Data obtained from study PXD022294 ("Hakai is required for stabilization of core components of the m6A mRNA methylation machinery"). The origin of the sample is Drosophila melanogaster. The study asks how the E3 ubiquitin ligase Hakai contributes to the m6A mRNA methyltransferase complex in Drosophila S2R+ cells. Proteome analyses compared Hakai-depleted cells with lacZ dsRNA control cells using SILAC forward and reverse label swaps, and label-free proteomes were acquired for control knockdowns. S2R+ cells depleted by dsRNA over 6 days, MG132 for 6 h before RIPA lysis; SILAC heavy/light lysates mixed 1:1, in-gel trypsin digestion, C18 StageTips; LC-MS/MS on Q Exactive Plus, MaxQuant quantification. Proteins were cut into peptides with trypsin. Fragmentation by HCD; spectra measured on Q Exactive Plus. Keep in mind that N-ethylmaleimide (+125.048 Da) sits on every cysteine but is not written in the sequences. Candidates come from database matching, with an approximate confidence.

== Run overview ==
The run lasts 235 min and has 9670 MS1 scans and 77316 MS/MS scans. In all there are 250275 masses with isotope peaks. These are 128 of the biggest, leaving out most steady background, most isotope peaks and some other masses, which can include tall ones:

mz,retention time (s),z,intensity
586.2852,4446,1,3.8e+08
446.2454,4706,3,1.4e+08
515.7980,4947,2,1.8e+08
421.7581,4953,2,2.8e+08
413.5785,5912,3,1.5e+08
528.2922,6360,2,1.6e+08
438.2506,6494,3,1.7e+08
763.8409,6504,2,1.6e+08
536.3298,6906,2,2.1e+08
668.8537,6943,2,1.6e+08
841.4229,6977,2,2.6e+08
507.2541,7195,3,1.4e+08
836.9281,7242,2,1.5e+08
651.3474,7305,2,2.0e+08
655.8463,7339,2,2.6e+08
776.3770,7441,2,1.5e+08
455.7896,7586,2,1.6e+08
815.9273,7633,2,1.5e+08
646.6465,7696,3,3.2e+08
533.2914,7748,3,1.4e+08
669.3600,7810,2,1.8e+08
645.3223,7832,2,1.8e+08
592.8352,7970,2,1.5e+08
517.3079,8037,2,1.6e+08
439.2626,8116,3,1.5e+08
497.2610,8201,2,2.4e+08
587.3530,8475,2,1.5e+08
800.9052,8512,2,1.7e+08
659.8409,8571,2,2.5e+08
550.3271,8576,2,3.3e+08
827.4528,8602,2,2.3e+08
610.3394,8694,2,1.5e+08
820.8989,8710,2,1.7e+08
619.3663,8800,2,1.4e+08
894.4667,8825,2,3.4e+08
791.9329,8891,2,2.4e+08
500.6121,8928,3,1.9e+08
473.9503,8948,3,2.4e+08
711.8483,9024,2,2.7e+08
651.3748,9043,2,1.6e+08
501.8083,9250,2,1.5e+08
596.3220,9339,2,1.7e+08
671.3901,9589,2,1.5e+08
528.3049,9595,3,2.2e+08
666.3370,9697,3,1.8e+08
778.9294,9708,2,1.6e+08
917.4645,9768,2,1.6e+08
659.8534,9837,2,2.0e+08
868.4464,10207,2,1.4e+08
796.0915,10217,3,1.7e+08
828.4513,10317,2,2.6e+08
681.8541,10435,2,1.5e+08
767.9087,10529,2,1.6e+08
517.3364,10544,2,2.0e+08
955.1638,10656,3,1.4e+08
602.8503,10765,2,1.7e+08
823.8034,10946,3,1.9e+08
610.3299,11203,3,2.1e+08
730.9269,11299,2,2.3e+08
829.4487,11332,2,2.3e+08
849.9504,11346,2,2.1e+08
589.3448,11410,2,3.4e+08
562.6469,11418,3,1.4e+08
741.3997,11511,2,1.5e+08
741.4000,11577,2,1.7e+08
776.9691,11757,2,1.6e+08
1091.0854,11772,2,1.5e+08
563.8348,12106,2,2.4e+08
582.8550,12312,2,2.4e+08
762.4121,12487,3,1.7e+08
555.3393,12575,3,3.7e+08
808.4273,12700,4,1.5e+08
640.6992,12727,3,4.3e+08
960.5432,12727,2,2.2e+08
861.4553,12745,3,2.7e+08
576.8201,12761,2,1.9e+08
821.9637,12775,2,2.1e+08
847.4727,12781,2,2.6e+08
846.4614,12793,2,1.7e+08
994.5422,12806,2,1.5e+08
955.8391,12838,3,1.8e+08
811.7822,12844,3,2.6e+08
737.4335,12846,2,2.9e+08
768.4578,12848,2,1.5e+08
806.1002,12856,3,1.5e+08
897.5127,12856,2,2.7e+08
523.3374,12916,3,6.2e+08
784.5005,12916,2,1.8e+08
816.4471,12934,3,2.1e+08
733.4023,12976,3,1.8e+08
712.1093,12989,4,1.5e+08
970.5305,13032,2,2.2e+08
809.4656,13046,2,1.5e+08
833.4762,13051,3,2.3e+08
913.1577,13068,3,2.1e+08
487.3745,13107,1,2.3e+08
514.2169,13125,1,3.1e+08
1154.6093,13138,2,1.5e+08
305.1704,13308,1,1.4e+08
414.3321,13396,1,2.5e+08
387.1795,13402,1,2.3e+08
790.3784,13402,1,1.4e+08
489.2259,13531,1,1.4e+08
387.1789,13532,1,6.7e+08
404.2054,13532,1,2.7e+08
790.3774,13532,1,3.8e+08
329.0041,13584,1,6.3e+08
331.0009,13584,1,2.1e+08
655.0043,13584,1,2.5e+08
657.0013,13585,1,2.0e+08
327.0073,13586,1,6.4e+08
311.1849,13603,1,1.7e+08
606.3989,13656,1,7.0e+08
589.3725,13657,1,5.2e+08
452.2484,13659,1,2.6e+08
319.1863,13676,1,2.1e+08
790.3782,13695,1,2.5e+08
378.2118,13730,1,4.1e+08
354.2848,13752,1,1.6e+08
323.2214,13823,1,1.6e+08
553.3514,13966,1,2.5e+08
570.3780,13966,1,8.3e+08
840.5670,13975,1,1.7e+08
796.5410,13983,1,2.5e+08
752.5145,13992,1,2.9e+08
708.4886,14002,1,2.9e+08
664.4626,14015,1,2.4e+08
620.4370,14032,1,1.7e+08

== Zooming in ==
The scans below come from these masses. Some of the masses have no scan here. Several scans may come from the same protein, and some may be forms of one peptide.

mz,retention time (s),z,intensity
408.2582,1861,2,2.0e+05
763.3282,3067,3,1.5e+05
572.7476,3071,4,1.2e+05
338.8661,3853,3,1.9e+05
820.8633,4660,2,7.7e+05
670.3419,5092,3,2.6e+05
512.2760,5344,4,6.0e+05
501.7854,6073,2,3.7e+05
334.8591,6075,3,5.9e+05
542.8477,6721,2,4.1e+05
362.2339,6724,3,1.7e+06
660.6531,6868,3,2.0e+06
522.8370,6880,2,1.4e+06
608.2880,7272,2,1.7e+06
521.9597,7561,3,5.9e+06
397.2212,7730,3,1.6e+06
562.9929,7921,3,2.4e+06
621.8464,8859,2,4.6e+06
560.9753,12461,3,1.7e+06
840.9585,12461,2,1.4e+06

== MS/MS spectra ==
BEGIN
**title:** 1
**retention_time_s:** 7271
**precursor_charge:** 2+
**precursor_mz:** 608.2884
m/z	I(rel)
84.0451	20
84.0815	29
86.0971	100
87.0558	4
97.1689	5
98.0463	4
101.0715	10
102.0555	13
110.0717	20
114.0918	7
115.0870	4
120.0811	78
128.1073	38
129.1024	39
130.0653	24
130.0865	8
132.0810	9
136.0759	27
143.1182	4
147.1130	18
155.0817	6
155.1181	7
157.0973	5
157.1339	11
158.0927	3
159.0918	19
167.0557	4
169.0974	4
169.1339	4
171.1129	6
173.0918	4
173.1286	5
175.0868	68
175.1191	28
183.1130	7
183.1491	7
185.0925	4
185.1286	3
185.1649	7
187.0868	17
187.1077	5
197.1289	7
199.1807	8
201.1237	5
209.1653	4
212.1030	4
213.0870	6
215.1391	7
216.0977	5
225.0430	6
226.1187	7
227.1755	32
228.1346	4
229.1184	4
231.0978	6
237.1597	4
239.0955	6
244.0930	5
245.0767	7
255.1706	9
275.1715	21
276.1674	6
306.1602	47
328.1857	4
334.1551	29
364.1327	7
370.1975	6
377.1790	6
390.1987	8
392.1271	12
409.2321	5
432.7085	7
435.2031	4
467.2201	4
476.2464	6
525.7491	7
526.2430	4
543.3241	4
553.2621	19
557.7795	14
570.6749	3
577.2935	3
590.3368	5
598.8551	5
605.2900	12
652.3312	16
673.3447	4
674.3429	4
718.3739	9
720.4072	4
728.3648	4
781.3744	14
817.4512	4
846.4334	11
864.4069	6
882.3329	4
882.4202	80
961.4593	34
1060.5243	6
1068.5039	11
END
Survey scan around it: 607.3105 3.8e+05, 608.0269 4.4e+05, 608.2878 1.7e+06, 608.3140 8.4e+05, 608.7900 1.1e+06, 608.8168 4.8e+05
Peptide candidates:
1) FWTEVYDGAK [99%]
Annotated peaks:
- 147.1130: y1
- 275.1715: y3
- 390.1987: y4
- 553.2621: y5
- 652.3312: y6
- 781.3744: y7
- 882.4202: y8
- 1068.5039: y9
- 334.1551: b2
- 435.2031: b3
- 129.1024: y1-H2O
- 130.0865: y1-NH3
- 201.1237: y2-NH3
- 864.4069: y8-H2O
- 432.7085: y8-H2O²⁺
- 525.7491: y9-H2O²⁺
- 526.2430: y9-NH3²⁺
- 306.1602: a2
- 244.0930: internal-DGA
- 84.0451: imm E-H2O
- 84.0815: imm K-NH3
- 102.0555: imm E
- 120.0811: imm F
- 136.0759: imm Y
- 159.0918: imm W

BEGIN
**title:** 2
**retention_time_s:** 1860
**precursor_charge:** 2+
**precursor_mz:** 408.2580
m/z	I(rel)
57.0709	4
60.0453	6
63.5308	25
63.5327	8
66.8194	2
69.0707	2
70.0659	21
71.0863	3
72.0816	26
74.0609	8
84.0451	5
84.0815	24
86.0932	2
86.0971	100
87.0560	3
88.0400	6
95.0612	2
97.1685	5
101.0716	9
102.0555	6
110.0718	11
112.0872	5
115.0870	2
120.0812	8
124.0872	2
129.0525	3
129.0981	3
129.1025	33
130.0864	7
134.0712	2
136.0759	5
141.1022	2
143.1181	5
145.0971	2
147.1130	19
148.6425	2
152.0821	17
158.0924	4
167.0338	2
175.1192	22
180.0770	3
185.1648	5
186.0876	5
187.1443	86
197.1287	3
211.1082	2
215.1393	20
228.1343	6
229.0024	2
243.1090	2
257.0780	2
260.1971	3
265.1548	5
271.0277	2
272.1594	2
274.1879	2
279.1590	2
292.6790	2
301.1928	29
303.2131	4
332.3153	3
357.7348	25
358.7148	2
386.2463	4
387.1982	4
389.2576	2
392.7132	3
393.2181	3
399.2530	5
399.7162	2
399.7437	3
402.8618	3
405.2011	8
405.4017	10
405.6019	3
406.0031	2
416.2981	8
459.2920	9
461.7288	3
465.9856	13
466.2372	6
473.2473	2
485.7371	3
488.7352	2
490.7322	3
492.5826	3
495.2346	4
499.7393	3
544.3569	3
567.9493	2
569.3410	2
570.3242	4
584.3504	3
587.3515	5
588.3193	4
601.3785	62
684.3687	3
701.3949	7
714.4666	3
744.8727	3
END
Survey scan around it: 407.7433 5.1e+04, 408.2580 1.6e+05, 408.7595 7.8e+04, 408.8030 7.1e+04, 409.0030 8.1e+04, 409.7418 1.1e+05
Peptide candidates:
1) TLGQLKR [99%]
Annotated peaks:
- 175.1192: y1
- 303.2131: y2
- 416.2981: y3
- 544.3569: y4
- 601.3785: y5
- 301.1928: y5²⁺
- 714.4666: y6
- 357.7348: y6²⁺
- 215.1393: b2
- 272.1594: b3
- 158.0924: y1-NH3
- 584.3504: y5-NH3
- 292.6790: y5-NH3²⁺
- 197.1287: b2-H2O
- 74.0609: a1
- 187.1443: a2
- 399.2530: prec-H2O²⁺
- 399.7437: prec-NH3²⁺
- 186.0876: internal-GQ
- 84.0451: imm Q-NH3
- 84.0815: imm K-NH3
- 86.0971: imm L/I
- 101.0716: imm Q
- 112.0872: imm R-NH3

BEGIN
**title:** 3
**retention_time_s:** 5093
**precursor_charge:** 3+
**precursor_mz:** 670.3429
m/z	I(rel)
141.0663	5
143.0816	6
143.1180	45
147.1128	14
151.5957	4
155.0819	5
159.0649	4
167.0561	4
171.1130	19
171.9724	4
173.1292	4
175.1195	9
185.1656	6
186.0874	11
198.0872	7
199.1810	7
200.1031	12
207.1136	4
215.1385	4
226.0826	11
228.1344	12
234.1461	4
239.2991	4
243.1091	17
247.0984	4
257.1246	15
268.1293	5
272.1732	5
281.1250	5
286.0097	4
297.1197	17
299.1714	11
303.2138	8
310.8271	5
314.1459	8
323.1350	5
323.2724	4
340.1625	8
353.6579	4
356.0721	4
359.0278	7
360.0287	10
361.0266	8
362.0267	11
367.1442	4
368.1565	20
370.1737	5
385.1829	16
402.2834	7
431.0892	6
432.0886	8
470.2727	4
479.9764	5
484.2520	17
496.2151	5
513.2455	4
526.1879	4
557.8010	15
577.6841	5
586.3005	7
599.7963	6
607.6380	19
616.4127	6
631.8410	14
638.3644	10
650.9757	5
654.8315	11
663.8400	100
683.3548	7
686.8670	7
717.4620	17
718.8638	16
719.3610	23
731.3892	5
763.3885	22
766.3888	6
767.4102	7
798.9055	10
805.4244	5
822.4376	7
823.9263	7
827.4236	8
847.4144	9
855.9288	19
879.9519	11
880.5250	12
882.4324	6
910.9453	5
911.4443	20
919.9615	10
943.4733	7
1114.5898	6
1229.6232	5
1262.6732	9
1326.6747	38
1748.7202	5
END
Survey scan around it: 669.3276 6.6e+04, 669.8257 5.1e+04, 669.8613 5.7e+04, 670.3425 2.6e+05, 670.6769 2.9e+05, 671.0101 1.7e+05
Peptide candidates:
1) AVQNAAQPDSM[Oxidation]YTTIVRK [99%]
Annotated peaks:
- 147.1128: y1
- 303.2138: y2
- 402.2834: y3
- 616.4127: y5
- 717.4620: y6
- 880.5250: y7
- 1114.5898: y9
- 557.8010: y9²⁺
- 1229.6232: y10
- 1326.6747: y11
- 663.8400: y11²⁺
- 763.3885: y13²⁺
- 798.9055: y14²⁺
- 855.9288: y15²⁺
- 919.9615: y16²⁺
- 171.1130: b2
- 299.1714: b3
- 484.2520: b5
- 1262.6732: y11-CH4SO
- 631.8410: y11-CH4SO²⁺
- 654.8315: y11-H2O²⁺
- 718.8638: y12-H2O²⁺
- 719.3610: y12-NH3²⁺
- 731.3892: y13-CH4SO²⁺
- 823.9263: y15-CH4SO²⁺
- 847.4144: y15-NH3²⁺
- 910.9453: y16-H2O²⁺
- 911.4443: y16-NH3²⁺
- 143.1180: a2
- 143.0816: internal-AA
- 186.0874: internal-NA
- 200.1031: internal-AQ
- 215.1385: internal-TI
- 228.1344: internal-VQ
- 243.1091: internal-QN
- 257.1246: internal-NAA
- 314.1459: internal-QNA
- 385.1829: internal-QNAA

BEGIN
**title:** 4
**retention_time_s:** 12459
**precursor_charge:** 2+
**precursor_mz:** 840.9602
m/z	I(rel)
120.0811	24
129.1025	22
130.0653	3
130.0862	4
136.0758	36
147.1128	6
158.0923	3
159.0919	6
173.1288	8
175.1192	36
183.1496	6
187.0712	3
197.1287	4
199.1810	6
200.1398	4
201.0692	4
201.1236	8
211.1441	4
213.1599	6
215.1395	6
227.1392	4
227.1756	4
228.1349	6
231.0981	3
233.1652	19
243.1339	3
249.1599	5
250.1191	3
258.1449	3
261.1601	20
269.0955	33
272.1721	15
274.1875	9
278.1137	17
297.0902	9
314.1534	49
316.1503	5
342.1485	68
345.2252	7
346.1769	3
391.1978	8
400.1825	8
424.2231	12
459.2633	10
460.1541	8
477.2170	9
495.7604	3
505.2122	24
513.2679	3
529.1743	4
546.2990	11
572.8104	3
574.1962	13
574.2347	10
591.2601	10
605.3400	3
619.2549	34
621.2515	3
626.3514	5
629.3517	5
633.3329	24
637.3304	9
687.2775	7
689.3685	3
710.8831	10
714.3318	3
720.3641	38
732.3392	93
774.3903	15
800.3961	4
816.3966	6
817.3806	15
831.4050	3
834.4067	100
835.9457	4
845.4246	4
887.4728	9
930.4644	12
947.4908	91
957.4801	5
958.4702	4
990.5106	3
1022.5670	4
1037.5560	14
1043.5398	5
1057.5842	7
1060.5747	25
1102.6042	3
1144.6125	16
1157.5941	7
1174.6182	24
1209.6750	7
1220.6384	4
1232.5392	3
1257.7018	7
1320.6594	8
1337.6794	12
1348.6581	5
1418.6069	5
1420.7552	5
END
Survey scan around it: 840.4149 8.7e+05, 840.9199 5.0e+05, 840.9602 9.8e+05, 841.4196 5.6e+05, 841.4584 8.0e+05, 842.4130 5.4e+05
Peptide candidates:
1) LFYLSGLLHGEYLR [99%]
Annotated peaks:
- 175.1192: y1
- 637.3304: y5
- 774.3903: y6
- 887.4728: y7
- 1057.5842: y9
- 1144.6125: y10
- 572.8104: y10²⁺
- 1257.7018: y11
- 629.3517: y11²⁺
- 1420.7552: y12
- 710.8831: y12²⁺
- 261.1601: b2
- 424.2231: b3
- 158.0923: y1-NH3
- 233.1652: a2
- 120.0811: imm F
- 136.0758: imm Y
Further peaks fit a co-eluting peptide: CIYNLLNSSSNAVR, charge 2, m/z 839.92; its peaks: y2 274.1875, b2 342.1485, y3 345.2252, b3 505.2122, y5 546.2990, b4 619.2549, y6 633.3329, y7 720.3641, b5 732.3392, y8 834.4067, b6 845.4246, y9 947.4908, y10 1060.5747, y11 1174.6182, y12 1337.6794

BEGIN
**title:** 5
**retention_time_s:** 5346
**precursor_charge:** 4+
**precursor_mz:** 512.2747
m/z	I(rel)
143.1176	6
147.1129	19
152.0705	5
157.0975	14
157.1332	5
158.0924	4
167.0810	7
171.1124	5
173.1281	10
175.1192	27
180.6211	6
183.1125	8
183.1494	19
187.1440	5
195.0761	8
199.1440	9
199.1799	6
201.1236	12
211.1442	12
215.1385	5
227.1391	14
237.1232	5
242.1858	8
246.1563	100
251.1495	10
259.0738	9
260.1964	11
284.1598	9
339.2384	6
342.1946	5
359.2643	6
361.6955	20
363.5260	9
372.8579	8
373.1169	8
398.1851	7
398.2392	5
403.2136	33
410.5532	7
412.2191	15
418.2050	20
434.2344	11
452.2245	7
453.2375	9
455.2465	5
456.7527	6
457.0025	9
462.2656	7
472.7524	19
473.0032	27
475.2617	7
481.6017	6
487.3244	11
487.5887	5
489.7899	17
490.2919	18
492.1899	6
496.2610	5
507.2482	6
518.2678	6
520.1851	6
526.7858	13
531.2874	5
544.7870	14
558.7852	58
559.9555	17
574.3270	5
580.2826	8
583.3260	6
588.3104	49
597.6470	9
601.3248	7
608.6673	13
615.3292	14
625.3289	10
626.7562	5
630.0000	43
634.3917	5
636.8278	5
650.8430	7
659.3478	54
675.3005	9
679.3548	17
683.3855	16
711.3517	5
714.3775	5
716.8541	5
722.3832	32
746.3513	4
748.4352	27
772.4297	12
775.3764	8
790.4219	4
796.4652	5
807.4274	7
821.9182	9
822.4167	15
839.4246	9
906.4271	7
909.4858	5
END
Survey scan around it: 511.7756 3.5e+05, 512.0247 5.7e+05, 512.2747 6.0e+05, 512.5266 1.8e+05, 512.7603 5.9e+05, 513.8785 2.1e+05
Peptide candidates:
1) GVPLKQEHM[Oxidation]VHIAGLGDAR via the M+2 peak [95%]
Annotated peaks:
- 175.1192: y1
- 246.1563: y2
- 418.2050: y4
- 531.2874: y5
- 588.3104: y6
- 659.3478: y7
- 772.4297: y8
- 909.4858: y9
- 455.2465: y9²⁺
- 711.3517: y13²⁺
- 775.3764: y14²⁺
- 839.4246: y15²⁺
- 559.9555: y15³⁺
- 597.6470: y16³⁺
- 630.0000: y17³⁺
- 472.7524: y17⁴⁺
- 157.0975: b2
- 636.8278: b11²⁺
- 158.0924: y1-NH3
- 679.3548: y13-CH4SO²⁺
- 807.4274: y15-CH4SO²⁺
- 339.2384: internal-PLK
- 473.0032: y17⁴⁺ isotope

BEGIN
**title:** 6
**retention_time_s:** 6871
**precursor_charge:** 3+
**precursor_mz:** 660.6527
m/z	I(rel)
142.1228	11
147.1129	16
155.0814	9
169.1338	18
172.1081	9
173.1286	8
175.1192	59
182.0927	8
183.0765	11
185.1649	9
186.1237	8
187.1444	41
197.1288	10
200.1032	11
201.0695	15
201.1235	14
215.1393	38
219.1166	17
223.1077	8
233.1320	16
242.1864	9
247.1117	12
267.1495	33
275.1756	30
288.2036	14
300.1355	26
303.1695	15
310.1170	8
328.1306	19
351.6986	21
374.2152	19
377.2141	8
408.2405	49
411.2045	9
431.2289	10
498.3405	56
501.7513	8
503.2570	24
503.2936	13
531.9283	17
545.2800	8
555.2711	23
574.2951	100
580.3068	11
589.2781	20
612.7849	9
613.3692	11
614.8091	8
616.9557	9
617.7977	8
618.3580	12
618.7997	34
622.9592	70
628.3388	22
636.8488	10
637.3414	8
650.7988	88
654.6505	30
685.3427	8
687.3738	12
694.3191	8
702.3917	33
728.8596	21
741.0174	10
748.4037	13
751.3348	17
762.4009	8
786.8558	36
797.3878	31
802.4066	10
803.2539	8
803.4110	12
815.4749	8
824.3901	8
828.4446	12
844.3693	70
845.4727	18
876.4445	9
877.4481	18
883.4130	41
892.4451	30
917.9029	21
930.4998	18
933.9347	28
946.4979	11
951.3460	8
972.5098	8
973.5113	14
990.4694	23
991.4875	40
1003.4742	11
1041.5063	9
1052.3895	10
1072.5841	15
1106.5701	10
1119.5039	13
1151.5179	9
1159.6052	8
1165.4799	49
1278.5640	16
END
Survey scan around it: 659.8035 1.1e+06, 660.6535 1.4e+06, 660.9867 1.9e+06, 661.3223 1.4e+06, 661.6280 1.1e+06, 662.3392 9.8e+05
Peptide candidates:
1) ITGDHSFYEDLKAEAQR [99%]
Annotated peaks:
- 175.1192: y1
- 374.2152: y3
- 503.2570: y4
- 574.2951: y5
- 702.3917: y6
- 351.6986: y6²⁺
- 815.4749: y7
- 408.2405: y7²⁺
- 930.4998: y8
- 685.3427: y11²⁺
- 728.8596: y12²⁺
- 797.3878: y13²⁺
- 883.4130: y15²⁺
- 589.2781: y15³⁺
- 933.9347: y16²⁺
- 622.9592: y16³⁺
- 215.1393: b2
- 1165.4799: b10
- 1278.5640: b11
- 197.1288: b2-H2O
- 187.1444: a2
- 654.6505: prec-H2O³⁺
- 310.1170: internal-GDH

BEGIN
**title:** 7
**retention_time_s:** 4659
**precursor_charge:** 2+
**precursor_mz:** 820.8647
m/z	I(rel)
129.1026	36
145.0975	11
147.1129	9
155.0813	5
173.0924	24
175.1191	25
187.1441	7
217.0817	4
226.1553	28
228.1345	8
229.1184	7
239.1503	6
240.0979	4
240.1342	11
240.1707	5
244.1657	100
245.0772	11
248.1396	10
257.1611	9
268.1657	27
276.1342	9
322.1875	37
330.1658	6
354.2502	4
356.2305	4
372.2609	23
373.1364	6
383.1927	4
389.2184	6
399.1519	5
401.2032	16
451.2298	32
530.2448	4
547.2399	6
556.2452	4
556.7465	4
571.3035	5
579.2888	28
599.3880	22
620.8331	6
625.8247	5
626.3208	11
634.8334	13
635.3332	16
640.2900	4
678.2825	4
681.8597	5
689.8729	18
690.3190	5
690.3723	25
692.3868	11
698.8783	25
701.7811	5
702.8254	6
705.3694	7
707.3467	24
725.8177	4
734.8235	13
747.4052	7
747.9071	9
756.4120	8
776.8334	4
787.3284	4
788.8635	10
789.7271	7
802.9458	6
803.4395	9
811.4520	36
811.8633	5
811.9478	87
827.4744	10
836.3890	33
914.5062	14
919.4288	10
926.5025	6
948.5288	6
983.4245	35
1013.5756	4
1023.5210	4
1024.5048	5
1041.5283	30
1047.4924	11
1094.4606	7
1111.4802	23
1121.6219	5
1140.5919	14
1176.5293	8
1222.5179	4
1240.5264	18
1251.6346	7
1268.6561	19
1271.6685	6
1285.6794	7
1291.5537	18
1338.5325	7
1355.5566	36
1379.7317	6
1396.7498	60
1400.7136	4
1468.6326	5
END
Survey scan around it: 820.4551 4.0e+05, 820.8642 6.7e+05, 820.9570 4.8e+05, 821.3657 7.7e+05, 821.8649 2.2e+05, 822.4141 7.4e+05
Peptide candidates:
1) ATIDEQM[Oxidation]EQQEFR [99%]
Annotated peaks:
- 175.1191: y1
- 322.1875: y2
- 451.2298: y3
- 579.2888: y4
- 707.3467: y5
- 836.3890: y6
- 983.4245: y7
- 1111.4802: y8
- 556.2452: y8²⁺
- 1240.5264: y9
- 1355.5566: y10
- 678.2825: y10²⁺
- 1468.6326: y11
- 734.8235: y11²⁺
- 173.0924: b2
- 401.2032: b4
- 530.2448: b5
- 690.3190: y5-NH3
- 919.4288: y7-CH4SO
- 1047.4924: y8-CH4SO
- 1094.4606: y8-NH3
- 547.2399: y8-H2O²⁺
- 1176.5293: y9-CH4SO
- 1222.5179: y9-H2O
- 1291.5537: y10-CH4SO
- 1338.5325: y10-NH3
- 702.8254: y11-CH4SO²⁺
- 725.8177: y11-H2O²⁺
- 776.8334: y12-NH3²⁺
- 155.0813: b2-H2O
- 268.1657: b3-H2O
- 383.1927: b4-H2O
- 640.2900: b6-H2O
- 787.3284: b7-H2O
- 145.0975: a2
- 788.8635: prec-CH4SO²⁺
- 811.8633: prec-H2O²⁺
- 330.1658: internal-TID
- 373.1364: internal-DEQ
- 556.7465: y8²⁺ isotope
Further peaks fit a co-eluting peptide: QFLFRPHDVQKPK, charge 2, m/z 820.46; its peaks: y1 147.1129, y2 244.1657, b2 276.1342, y3 372.2609, b3 389.2184, y5 599.3880, b5 692.3868, b7 926.5025, y8 948.5288, b8 1041.5283, b9 1140.5919, b10 1268.6561, b11 1396.7498

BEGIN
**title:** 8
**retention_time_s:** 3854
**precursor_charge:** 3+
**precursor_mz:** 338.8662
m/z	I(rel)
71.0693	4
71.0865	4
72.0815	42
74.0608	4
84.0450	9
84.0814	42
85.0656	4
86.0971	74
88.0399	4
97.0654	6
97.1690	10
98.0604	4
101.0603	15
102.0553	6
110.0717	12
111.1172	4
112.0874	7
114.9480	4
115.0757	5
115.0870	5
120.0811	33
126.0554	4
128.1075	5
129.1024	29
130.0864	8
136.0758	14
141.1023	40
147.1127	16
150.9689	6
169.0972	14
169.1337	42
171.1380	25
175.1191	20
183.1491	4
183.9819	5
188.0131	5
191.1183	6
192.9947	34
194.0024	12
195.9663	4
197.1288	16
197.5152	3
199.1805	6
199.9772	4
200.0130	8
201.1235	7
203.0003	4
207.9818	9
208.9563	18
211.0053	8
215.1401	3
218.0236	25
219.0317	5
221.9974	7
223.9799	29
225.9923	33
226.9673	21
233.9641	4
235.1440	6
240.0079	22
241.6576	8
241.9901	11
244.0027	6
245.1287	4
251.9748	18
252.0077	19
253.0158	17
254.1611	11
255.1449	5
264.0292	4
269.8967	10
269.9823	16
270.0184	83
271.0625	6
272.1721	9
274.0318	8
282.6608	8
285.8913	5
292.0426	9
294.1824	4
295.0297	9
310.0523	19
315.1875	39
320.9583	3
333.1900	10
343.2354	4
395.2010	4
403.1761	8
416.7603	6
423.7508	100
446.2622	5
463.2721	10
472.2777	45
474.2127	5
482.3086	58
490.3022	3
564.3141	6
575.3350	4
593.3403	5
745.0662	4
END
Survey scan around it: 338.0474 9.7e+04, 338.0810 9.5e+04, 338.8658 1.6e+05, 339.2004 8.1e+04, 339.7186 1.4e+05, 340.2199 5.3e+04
Peptide candidates:
1) APHGLGPIPR [55%]
Annotated peaks:
- 175.1191: y1
- 272.1721: y2
- 482.3086: y4
- 241.6576: y4²⁺
- 423.7508: y8²⁺
- 472.2777: y9²⁺
- 315.1875: y9³⁺
- 169.0972: b2
- 254.1611: y2-H2O
- 255.1449: y2-NH3
- 141.1023: a2
- 333.1900: prec-NH3³⁺
- 86.0971: imm L/I
- 110.0717: imm H
- 112.0874: imm R-NH3

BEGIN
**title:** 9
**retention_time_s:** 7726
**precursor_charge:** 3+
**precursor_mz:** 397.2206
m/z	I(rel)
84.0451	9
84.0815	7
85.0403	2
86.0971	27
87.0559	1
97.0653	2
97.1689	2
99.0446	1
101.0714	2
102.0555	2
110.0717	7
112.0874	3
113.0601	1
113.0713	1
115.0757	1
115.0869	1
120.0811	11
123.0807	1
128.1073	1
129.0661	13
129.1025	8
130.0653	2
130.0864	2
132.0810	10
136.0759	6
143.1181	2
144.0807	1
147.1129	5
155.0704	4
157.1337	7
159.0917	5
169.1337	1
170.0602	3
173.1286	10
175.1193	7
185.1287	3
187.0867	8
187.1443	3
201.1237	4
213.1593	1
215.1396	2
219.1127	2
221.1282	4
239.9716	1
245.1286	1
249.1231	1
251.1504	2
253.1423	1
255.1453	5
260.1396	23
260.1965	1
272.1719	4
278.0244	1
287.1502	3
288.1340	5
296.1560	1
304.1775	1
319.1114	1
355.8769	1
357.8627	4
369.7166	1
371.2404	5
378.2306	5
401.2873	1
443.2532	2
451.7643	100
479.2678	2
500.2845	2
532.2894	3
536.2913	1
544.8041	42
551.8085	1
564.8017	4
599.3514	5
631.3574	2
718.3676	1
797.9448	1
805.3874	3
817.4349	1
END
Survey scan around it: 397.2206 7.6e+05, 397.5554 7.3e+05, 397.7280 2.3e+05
Peptide candidates:
1) TWFRVEVPR [99%]
Annotated peaks:
- 175.1193: y1
- 272.1719: y2
- 371.2404: y3
- 500.2845: y4
- 599.3514: y5
- 378.2306: y6²⁺
- 451.7643: y7²⁺
- 544.8041: y8²⁺
- 288.1340: b2
- 296.1560: b4²⁺
- 255.1453: y2-NH3
- 369.7166: y6-NH3²⁺
- 443.2532: y7-NH3²⁺
- 536.2913: y8-NH3²⁺
- 287.1502: b4-H2O²⁺
- 260.1396: a2
- 304.1775: internal-FR
- 532.2894: internal-FRVE
- 84.0451: imm E-H2O
- 102.0555: imm E
- 112.0874: imm R-NH3
- 120.0811: imm F
- 159.0917: imm W

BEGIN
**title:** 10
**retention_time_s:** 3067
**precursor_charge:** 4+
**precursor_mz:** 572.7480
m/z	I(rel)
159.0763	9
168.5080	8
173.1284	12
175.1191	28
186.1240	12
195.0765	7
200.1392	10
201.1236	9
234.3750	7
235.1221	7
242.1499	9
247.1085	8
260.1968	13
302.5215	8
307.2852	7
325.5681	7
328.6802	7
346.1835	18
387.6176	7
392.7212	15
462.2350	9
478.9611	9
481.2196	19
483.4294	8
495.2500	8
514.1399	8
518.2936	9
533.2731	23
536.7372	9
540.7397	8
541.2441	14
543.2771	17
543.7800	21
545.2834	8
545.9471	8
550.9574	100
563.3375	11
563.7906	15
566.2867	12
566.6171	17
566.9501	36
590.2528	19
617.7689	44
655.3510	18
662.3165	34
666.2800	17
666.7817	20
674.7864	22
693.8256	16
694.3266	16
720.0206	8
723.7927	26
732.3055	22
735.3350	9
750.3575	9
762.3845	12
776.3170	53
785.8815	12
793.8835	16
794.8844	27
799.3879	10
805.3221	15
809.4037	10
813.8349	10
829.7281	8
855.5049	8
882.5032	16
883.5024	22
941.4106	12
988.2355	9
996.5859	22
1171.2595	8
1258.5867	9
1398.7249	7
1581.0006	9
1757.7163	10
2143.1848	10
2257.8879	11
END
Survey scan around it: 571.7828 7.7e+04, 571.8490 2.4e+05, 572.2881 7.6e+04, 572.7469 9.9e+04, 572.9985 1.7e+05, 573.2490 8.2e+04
Peptide candidates:
1) AKFDAEYDNSGEGKGEEDNGR [99%]
Annotated peaks:
- 175.1191: y1
- 346.1835: y3
- 590.2528: y5
- 776.3170: y7
- 481.2196: y9²⁺
- 617.7689: y12²⁺
- 674.7864: y13²⁺
- 732.3055: y14²⁺
- 813.8349: y15²⁺
- 200.1392: b2
- 462.2350: b4
- 533.2731: b5
- 662.3165: b6
- 536.7372: y10-H2O²⁺
- 666.2800: y13-NH3²⁺
- 723.7927: y14-NH3²⁺
- 805.3221: y15-NH3²⁺
- 666.7817: y13-NH3²⁺ isotope

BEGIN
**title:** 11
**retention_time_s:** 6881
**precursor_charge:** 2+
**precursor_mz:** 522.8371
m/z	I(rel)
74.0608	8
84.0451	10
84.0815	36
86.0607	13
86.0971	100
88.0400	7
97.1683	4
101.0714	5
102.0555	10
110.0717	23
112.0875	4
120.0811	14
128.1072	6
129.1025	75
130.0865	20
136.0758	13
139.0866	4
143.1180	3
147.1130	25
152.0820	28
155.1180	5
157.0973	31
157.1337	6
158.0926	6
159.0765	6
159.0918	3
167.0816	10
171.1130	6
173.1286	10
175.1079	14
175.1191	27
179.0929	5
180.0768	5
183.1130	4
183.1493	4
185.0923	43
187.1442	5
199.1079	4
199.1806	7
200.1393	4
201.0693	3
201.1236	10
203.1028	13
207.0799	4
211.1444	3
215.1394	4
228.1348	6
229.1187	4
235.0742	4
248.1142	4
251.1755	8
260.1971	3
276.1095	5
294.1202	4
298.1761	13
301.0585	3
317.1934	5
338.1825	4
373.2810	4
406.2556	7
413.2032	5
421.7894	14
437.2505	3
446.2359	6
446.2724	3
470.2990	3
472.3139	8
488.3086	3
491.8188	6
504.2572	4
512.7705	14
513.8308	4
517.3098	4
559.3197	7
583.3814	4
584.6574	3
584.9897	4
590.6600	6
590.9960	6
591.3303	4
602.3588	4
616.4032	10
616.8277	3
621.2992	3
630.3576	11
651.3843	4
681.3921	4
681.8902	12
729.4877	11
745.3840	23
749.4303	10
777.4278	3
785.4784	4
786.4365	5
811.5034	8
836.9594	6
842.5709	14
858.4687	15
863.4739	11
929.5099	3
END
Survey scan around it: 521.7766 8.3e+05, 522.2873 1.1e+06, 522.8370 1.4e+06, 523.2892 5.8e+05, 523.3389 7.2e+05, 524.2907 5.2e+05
Peptide candidates:
1) TTLIKDLIK [99%]
Annotated peaks:
- 147.1130: y1
- 260.1971: y2
- 373.2810: y3
- 488.3086: y4
- 616.4032: y5
- 729.4877: y6
- 842.5709: y7
- 421.7894: y7²⁺
- 472.3139: y8²⁺
- 203.1028: b2
- 785.4784: b7
- 129.1025: y1-H2O
- 130.0865: y1-NH3
- 470.2990: y4-H2O
- 185.0923: b2-H2O
- 298.1761: b3-H2O
- 74.0608: a1
- 175.1079: a2
- 513.8308: prec-H2O²⁺
- 84.0815: imm K-NH3
- 86.0971: imm L/I
- 88.0400: imm D

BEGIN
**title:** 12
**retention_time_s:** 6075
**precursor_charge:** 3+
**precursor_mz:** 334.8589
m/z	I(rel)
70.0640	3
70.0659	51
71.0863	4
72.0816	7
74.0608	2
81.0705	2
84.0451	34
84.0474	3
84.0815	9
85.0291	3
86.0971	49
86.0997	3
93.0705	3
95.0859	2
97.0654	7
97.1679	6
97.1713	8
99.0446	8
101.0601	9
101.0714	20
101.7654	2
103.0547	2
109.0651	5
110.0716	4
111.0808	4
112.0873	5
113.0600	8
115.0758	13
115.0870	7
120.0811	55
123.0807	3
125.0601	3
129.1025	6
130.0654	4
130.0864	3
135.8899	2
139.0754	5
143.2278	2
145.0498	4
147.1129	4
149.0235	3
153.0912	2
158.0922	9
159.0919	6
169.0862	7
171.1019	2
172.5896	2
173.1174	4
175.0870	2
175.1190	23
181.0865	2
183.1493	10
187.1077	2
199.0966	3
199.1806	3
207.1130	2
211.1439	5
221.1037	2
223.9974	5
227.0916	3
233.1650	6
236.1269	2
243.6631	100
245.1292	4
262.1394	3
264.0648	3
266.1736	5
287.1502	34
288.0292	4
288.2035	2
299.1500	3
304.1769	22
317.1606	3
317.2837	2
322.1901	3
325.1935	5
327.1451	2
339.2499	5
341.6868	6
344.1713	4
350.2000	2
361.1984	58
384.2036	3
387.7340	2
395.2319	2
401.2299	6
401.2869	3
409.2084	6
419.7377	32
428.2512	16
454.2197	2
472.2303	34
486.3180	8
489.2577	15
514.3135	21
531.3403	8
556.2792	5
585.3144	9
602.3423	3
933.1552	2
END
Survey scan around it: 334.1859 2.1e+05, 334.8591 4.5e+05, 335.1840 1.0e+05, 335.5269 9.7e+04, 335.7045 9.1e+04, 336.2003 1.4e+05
Peptide candidates:
1) FRPLQWR [99%]
Annotated peaks:
- 175.1190: y1
- 361.1984: y2
- 489.2577: y3
- 245.1292: y3²⁺
- 602.3423: y4
- 350.2000: y5²⁺
- 428.2512: y6²⁺
- 304.1769: b2
- 401.2299: b3
- 514.3135: b4
- 158.0922: y1-NH3
- 344.1713: y2-NH3
- 172.5896: y2-NH3²⁺
- 472.2303: y3-NH3
- 585.3144: y4-NH3
- 341.6868: y5-NH3²⁺
- 419.7377: y6-NH3²⁺
- 287.1502: b2-NH3
- 384.2036: b3-NH3
- 486.3180: a4
- 183.1493: internal-PL-CO
- 211.1439: internal-PL
- 70.0659: imm P
- 84.0451: imm Q-NH3
- 86.0971: imm L/I
- 101.0714: imm Q
- 112.0873: imm R-NH3
- 120.0811: imm F
- 159.0919: imm W

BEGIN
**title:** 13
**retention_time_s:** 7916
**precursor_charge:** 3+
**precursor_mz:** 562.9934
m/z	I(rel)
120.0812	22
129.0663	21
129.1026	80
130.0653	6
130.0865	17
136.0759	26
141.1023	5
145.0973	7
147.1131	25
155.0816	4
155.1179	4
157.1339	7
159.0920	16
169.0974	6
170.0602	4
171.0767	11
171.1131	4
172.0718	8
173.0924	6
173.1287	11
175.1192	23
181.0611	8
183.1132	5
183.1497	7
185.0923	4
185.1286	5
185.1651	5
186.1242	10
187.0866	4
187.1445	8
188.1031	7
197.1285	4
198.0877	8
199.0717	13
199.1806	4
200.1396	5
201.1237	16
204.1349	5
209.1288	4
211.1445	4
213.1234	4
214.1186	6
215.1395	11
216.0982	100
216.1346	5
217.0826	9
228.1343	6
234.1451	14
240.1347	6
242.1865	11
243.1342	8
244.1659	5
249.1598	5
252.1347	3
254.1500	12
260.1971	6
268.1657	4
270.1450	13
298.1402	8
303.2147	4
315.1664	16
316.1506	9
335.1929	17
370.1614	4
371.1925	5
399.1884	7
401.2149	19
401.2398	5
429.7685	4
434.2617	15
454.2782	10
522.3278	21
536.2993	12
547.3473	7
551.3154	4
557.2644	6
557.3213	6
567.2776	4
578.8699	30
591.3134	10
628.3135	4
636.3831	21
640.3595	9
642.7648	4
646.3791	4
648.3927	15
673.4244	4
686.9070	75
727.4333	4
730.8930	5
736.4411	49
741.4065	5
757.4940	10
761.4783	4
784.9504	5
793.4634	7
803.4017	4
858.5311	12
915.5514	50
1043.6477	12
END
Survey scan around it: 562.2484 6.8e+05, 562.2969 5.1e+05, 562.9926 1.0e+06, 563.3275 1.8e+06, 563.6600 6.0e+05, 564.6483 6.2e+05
Peptide candidates:
1) TNVTDIKGPITIVTSK [99%]
Annotated peaks:
- 147.1131: y1
- 234.1451: y2
- 335.1929: y3
- 434.2617: y4
- 547.3473: y5
- 648.3927: y6
- 761.4783: y7
- 858.5311: y8
- 429.7685: y8²⁺
- 915.5514: y9
- 1043.6477: y10
- 522.3278: y10²⁺
- 578.8699: y11²⁺
- 636.3831: y12²⁺
- 686.9070: y13²⁺
- 736.4411: y14²⁺
- 793.4634: y15²⁺
- 216.0982: b2
- 315.1664: b3
- 129.1026: y1-H2O
- 130.0865: y1-NH3
- 216.1346: y2-H2O
- 727.4333: y14-H2O²⁺
- 784.9504: y15-NH3²⁺
- 198.0877: b2-H2O
- 199.0717: b2-NH3
- 298.1402: b3-NH3
- 399.1884: b4-NH3
- 188.1031: a2
- 557.3213: prec-NH3³⁺
- 155.0816: internal-GP
- 173.1287: internal-VT-CO
- 183.1132: internal-VT-H2O
- 183.1497: internal-PI-CO
- 186.1242: internal-KG
- 187.1445: internal-IT-CO
- 197.1285: internal-IT-H2O
- 201.1237: internal-VT
- 211.1445: internal-PI
- 214.1186: internal-NV
- 215.1395: internal-IT
- 217.0826: internal-TD
- 242.1865: internal-IK
- 268.1657: internal-GPI
- 316.1506: internal-VTD
- 401.2398: internal-IVTS

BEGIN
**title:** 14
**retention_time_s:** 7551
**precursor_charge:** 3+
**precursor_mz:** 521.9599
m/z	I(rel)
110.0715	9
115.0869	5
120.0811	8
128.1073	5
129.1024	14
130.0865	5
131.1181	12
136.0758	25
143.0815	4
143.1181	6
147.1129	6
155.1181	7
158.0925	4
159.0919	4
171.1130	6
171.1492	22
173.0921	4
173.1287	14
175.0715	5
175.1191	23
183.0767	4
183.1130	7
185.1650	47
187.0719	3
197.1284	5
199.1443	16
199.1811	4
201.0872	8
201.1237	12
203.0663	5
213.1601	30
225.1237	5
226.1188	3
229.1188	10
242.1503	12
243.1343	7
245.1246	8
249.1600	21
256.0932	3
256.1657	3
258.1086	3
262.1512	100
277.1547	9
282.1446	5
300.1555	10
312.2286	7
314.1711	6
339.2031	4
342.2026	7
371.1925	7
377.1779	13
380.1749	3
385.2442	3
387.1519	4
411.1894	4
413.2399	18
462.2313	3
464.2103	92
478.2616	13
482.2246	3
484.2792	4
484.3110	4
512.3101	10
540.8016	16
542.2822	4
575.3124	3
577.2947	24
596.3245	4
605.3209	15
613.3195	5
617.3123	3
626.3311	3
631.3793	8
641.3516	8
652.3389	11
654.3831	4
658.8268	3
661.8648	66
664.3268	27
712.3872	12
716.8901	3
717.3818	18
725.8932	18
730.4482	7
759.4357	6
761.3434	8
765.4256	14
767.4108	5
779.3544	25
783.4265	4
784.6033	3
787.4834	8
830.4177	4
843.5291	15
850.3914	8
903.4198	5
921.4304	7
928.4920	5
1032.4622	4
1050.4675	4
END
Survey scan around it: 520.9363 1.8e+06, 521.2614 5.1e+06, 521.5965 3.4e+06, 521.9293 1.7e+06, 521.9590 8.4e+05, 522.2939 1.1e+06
Peptide candidates:
1) IQIEGYRPGLYVR [85%]
Annotated peaks:
- 175.1191: y1
- 540.8016: y9²⁺
- 605.3209: y10²⁺
- 661.8648: y11²⁺
- 725.8932: y12²⁺
- 242.1503: b2
- 484.2792: b4
- 158.0925: y1-NH3
- 716.8901: y12-H2O²⁺
- 717.3818: y12-NH3²⁺
- 225.1237: b2-NH3
- 136.0758: imm Y

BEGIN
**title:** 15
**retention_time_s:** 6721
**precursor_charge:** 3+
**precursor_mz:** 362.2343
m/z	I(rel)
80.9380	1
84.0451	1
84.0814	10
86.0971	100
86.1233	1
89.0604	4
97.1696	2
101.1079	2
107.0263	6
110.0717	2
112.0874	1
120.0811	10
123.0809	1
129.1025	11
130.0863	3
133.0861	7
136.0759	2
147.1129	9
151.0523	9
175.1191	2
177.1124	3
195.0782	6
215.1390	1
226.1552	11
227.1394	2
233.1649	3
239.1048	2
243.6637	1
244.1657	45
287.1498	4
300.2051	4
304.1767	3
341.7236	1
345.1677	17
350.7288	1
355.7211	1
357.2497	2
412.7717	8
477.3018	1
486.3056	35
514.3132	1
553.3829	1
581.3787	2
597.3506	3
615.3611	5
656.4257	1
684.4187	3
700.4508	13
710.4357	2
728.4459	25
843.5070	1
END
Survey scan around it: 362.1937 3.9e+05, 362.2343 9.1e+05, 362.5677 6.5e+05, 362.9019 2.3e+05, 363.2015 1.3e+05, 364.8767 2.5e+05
Peptide candidates:
1) IFRPLTIPK [98%]
Annotated peaks:
- 147.1129: y1
- 244.1657: y2
- 357.2497: y3
- 412.7717: y7²⁺
- 486.3056: y8²⁺
- 514.3132: b4
- 728.4459: b6
- 129.1025: y1-H2O
- 130.0863: y1-NH3
- 226.1552: y2-H2O
- 227.1394: y2-NH3
- 477.3018: y8-H2O²⁺
- 710.4357: b6-H2O
- 355.7211: b6-H2O²⁺
- 233.1649: a2
- 700.4508: a6
- 215.1390: internal-LT
- 304.1767: internal-FR
- 84.0814: imm K-NH3
- 86.0971: imm L/I
- 101.1079: imm K
- 112.0874: imm R-NH3
- 120.0811: imm F

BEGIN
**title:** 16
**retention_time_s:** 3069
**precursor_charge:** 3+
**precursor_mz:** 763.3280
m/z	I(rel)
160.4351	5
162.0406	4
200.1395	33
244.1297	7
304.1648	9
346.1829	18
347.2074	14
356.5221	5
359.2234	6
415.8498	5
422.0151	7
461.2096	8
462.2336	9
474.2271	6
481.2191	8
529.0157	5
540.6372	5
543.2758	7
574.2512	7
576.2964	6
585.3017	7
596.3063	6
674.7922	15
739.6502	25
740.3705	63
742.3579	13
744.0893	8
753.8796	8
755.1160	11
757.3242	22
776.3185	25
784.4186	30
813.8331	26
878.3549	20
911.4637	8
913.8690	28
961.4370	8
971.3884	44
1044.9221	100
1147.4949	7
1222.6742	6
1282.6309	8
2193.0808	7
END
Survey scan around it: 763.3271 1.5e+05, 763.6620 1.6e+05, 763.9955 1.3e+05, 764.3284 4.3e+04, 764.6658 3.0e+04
Same neutral mass as scan 10, in a different charge state and at about the same time. Recurring here: that scan's b2, b4, y3, y7, y9²⁺, y13²⁺ and y15²⁺.
Peptide candidates:
1) AKFDAEYDNSGEGKGEEDNGR [99%]
Annotated peaks:
- 346.1829: y3
- 461.2096: y4
- 776.3185: y7
- 961.4370: y9
- 481.2191: y9²⁺
- 1147.4949: y11
- 574.2512: y11²⁺
- 674.7922: y13²⁺
- 813.8331: y15²⁺
- 878.3549: y16²⁺
- 913.8690: y17²⁺
- 971.3884: y18²⁺
- 1044.9221: y19²⁺
- 739.6502: y20³⁺
- 200.1395: b2
- 347.2074: b3
- 462.2336: b4
- 757.3242: prec-H2O³⁺

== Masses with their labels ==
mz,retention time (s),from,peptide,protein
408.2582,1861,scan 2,TLGQLKR,LD38375p (Q9VVC9)
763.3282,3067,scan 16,AKFDAEYDNSGEGKGEEDNGR,LD38375p (Q9VVC9)
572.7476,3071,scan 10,AKFDAEYDNSGEGKGEEDNGR,LD38375p (Q9VVC9)
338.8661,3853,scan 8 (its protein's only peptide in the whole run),APHGLGPIPR (uncertain),"EG:100G10.1, if the peptide is right (rests on one peptide)"
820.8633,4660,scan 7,ATIDEQM[Oxidation]EQQEFR,LD38375p (Q9VVC9)
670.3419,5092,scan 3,AVQNAAQPDSM[Oxidation]YTTIVRK,LD38375p (Q9VVC9)
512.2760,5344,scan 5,GVPLKQEHM[Oxidation]VHIAGLGDAR via the M+2 peak,LD38375p (Q9VVC9)
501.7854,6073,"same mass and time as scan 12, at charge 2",FRPLQWR,LD38375p (Q9VVC9)
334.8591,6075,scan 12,FRPLQWR,LD38375p (Q9VVC9)
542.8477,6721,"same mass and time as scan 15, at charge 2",IFRPLTIPK,LD38375p (Q9VVC9)
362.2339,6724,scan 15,IFRPLTIPK,LD38375p (Q9VVC9)
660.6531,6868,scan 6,ITGDHSFYEDLKAEAQR,LD38375p (Q9VVC9)
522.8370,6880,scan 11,TTLIKDLIK,LD38375p (Q9VVC9)
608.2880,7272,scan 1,FWTEVYDGAK,LD38375p (Q9VVC9)
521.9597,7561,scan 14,IQIEGYRPGLYVR,LD38375p (Q9VVC9)
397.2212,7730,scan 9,TWFRVEVPR,LD38375p (Q9VVC9)
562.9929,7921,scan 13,TNVTDIKGPITIVTSK,LD38375p (Q9VVC9)
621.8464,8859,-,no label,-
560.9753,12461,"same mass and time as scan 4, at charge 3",LFYLSGLLHGEYLR,LD38375p (Q9VVC9)
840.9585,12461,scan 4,LFYLSGLLHGEYLR,LD38375p (Q9VVC9)

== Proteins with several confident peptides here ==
- Scans 1, 2, 3, 4, 5, 6, 7, 9, 10, 11, 12, 13, 14, 15 and 16: 14 peptides of LD38375p (Dmel\CG7728, Q9VVC9). These scans cover residues 101-109, 114-129, 211-234, 249-255, 293-311, 391-403, 705-742, 760-772, 990-998, 1021-1027, 1030-1047 and 1050-1058 of its 1159 residues.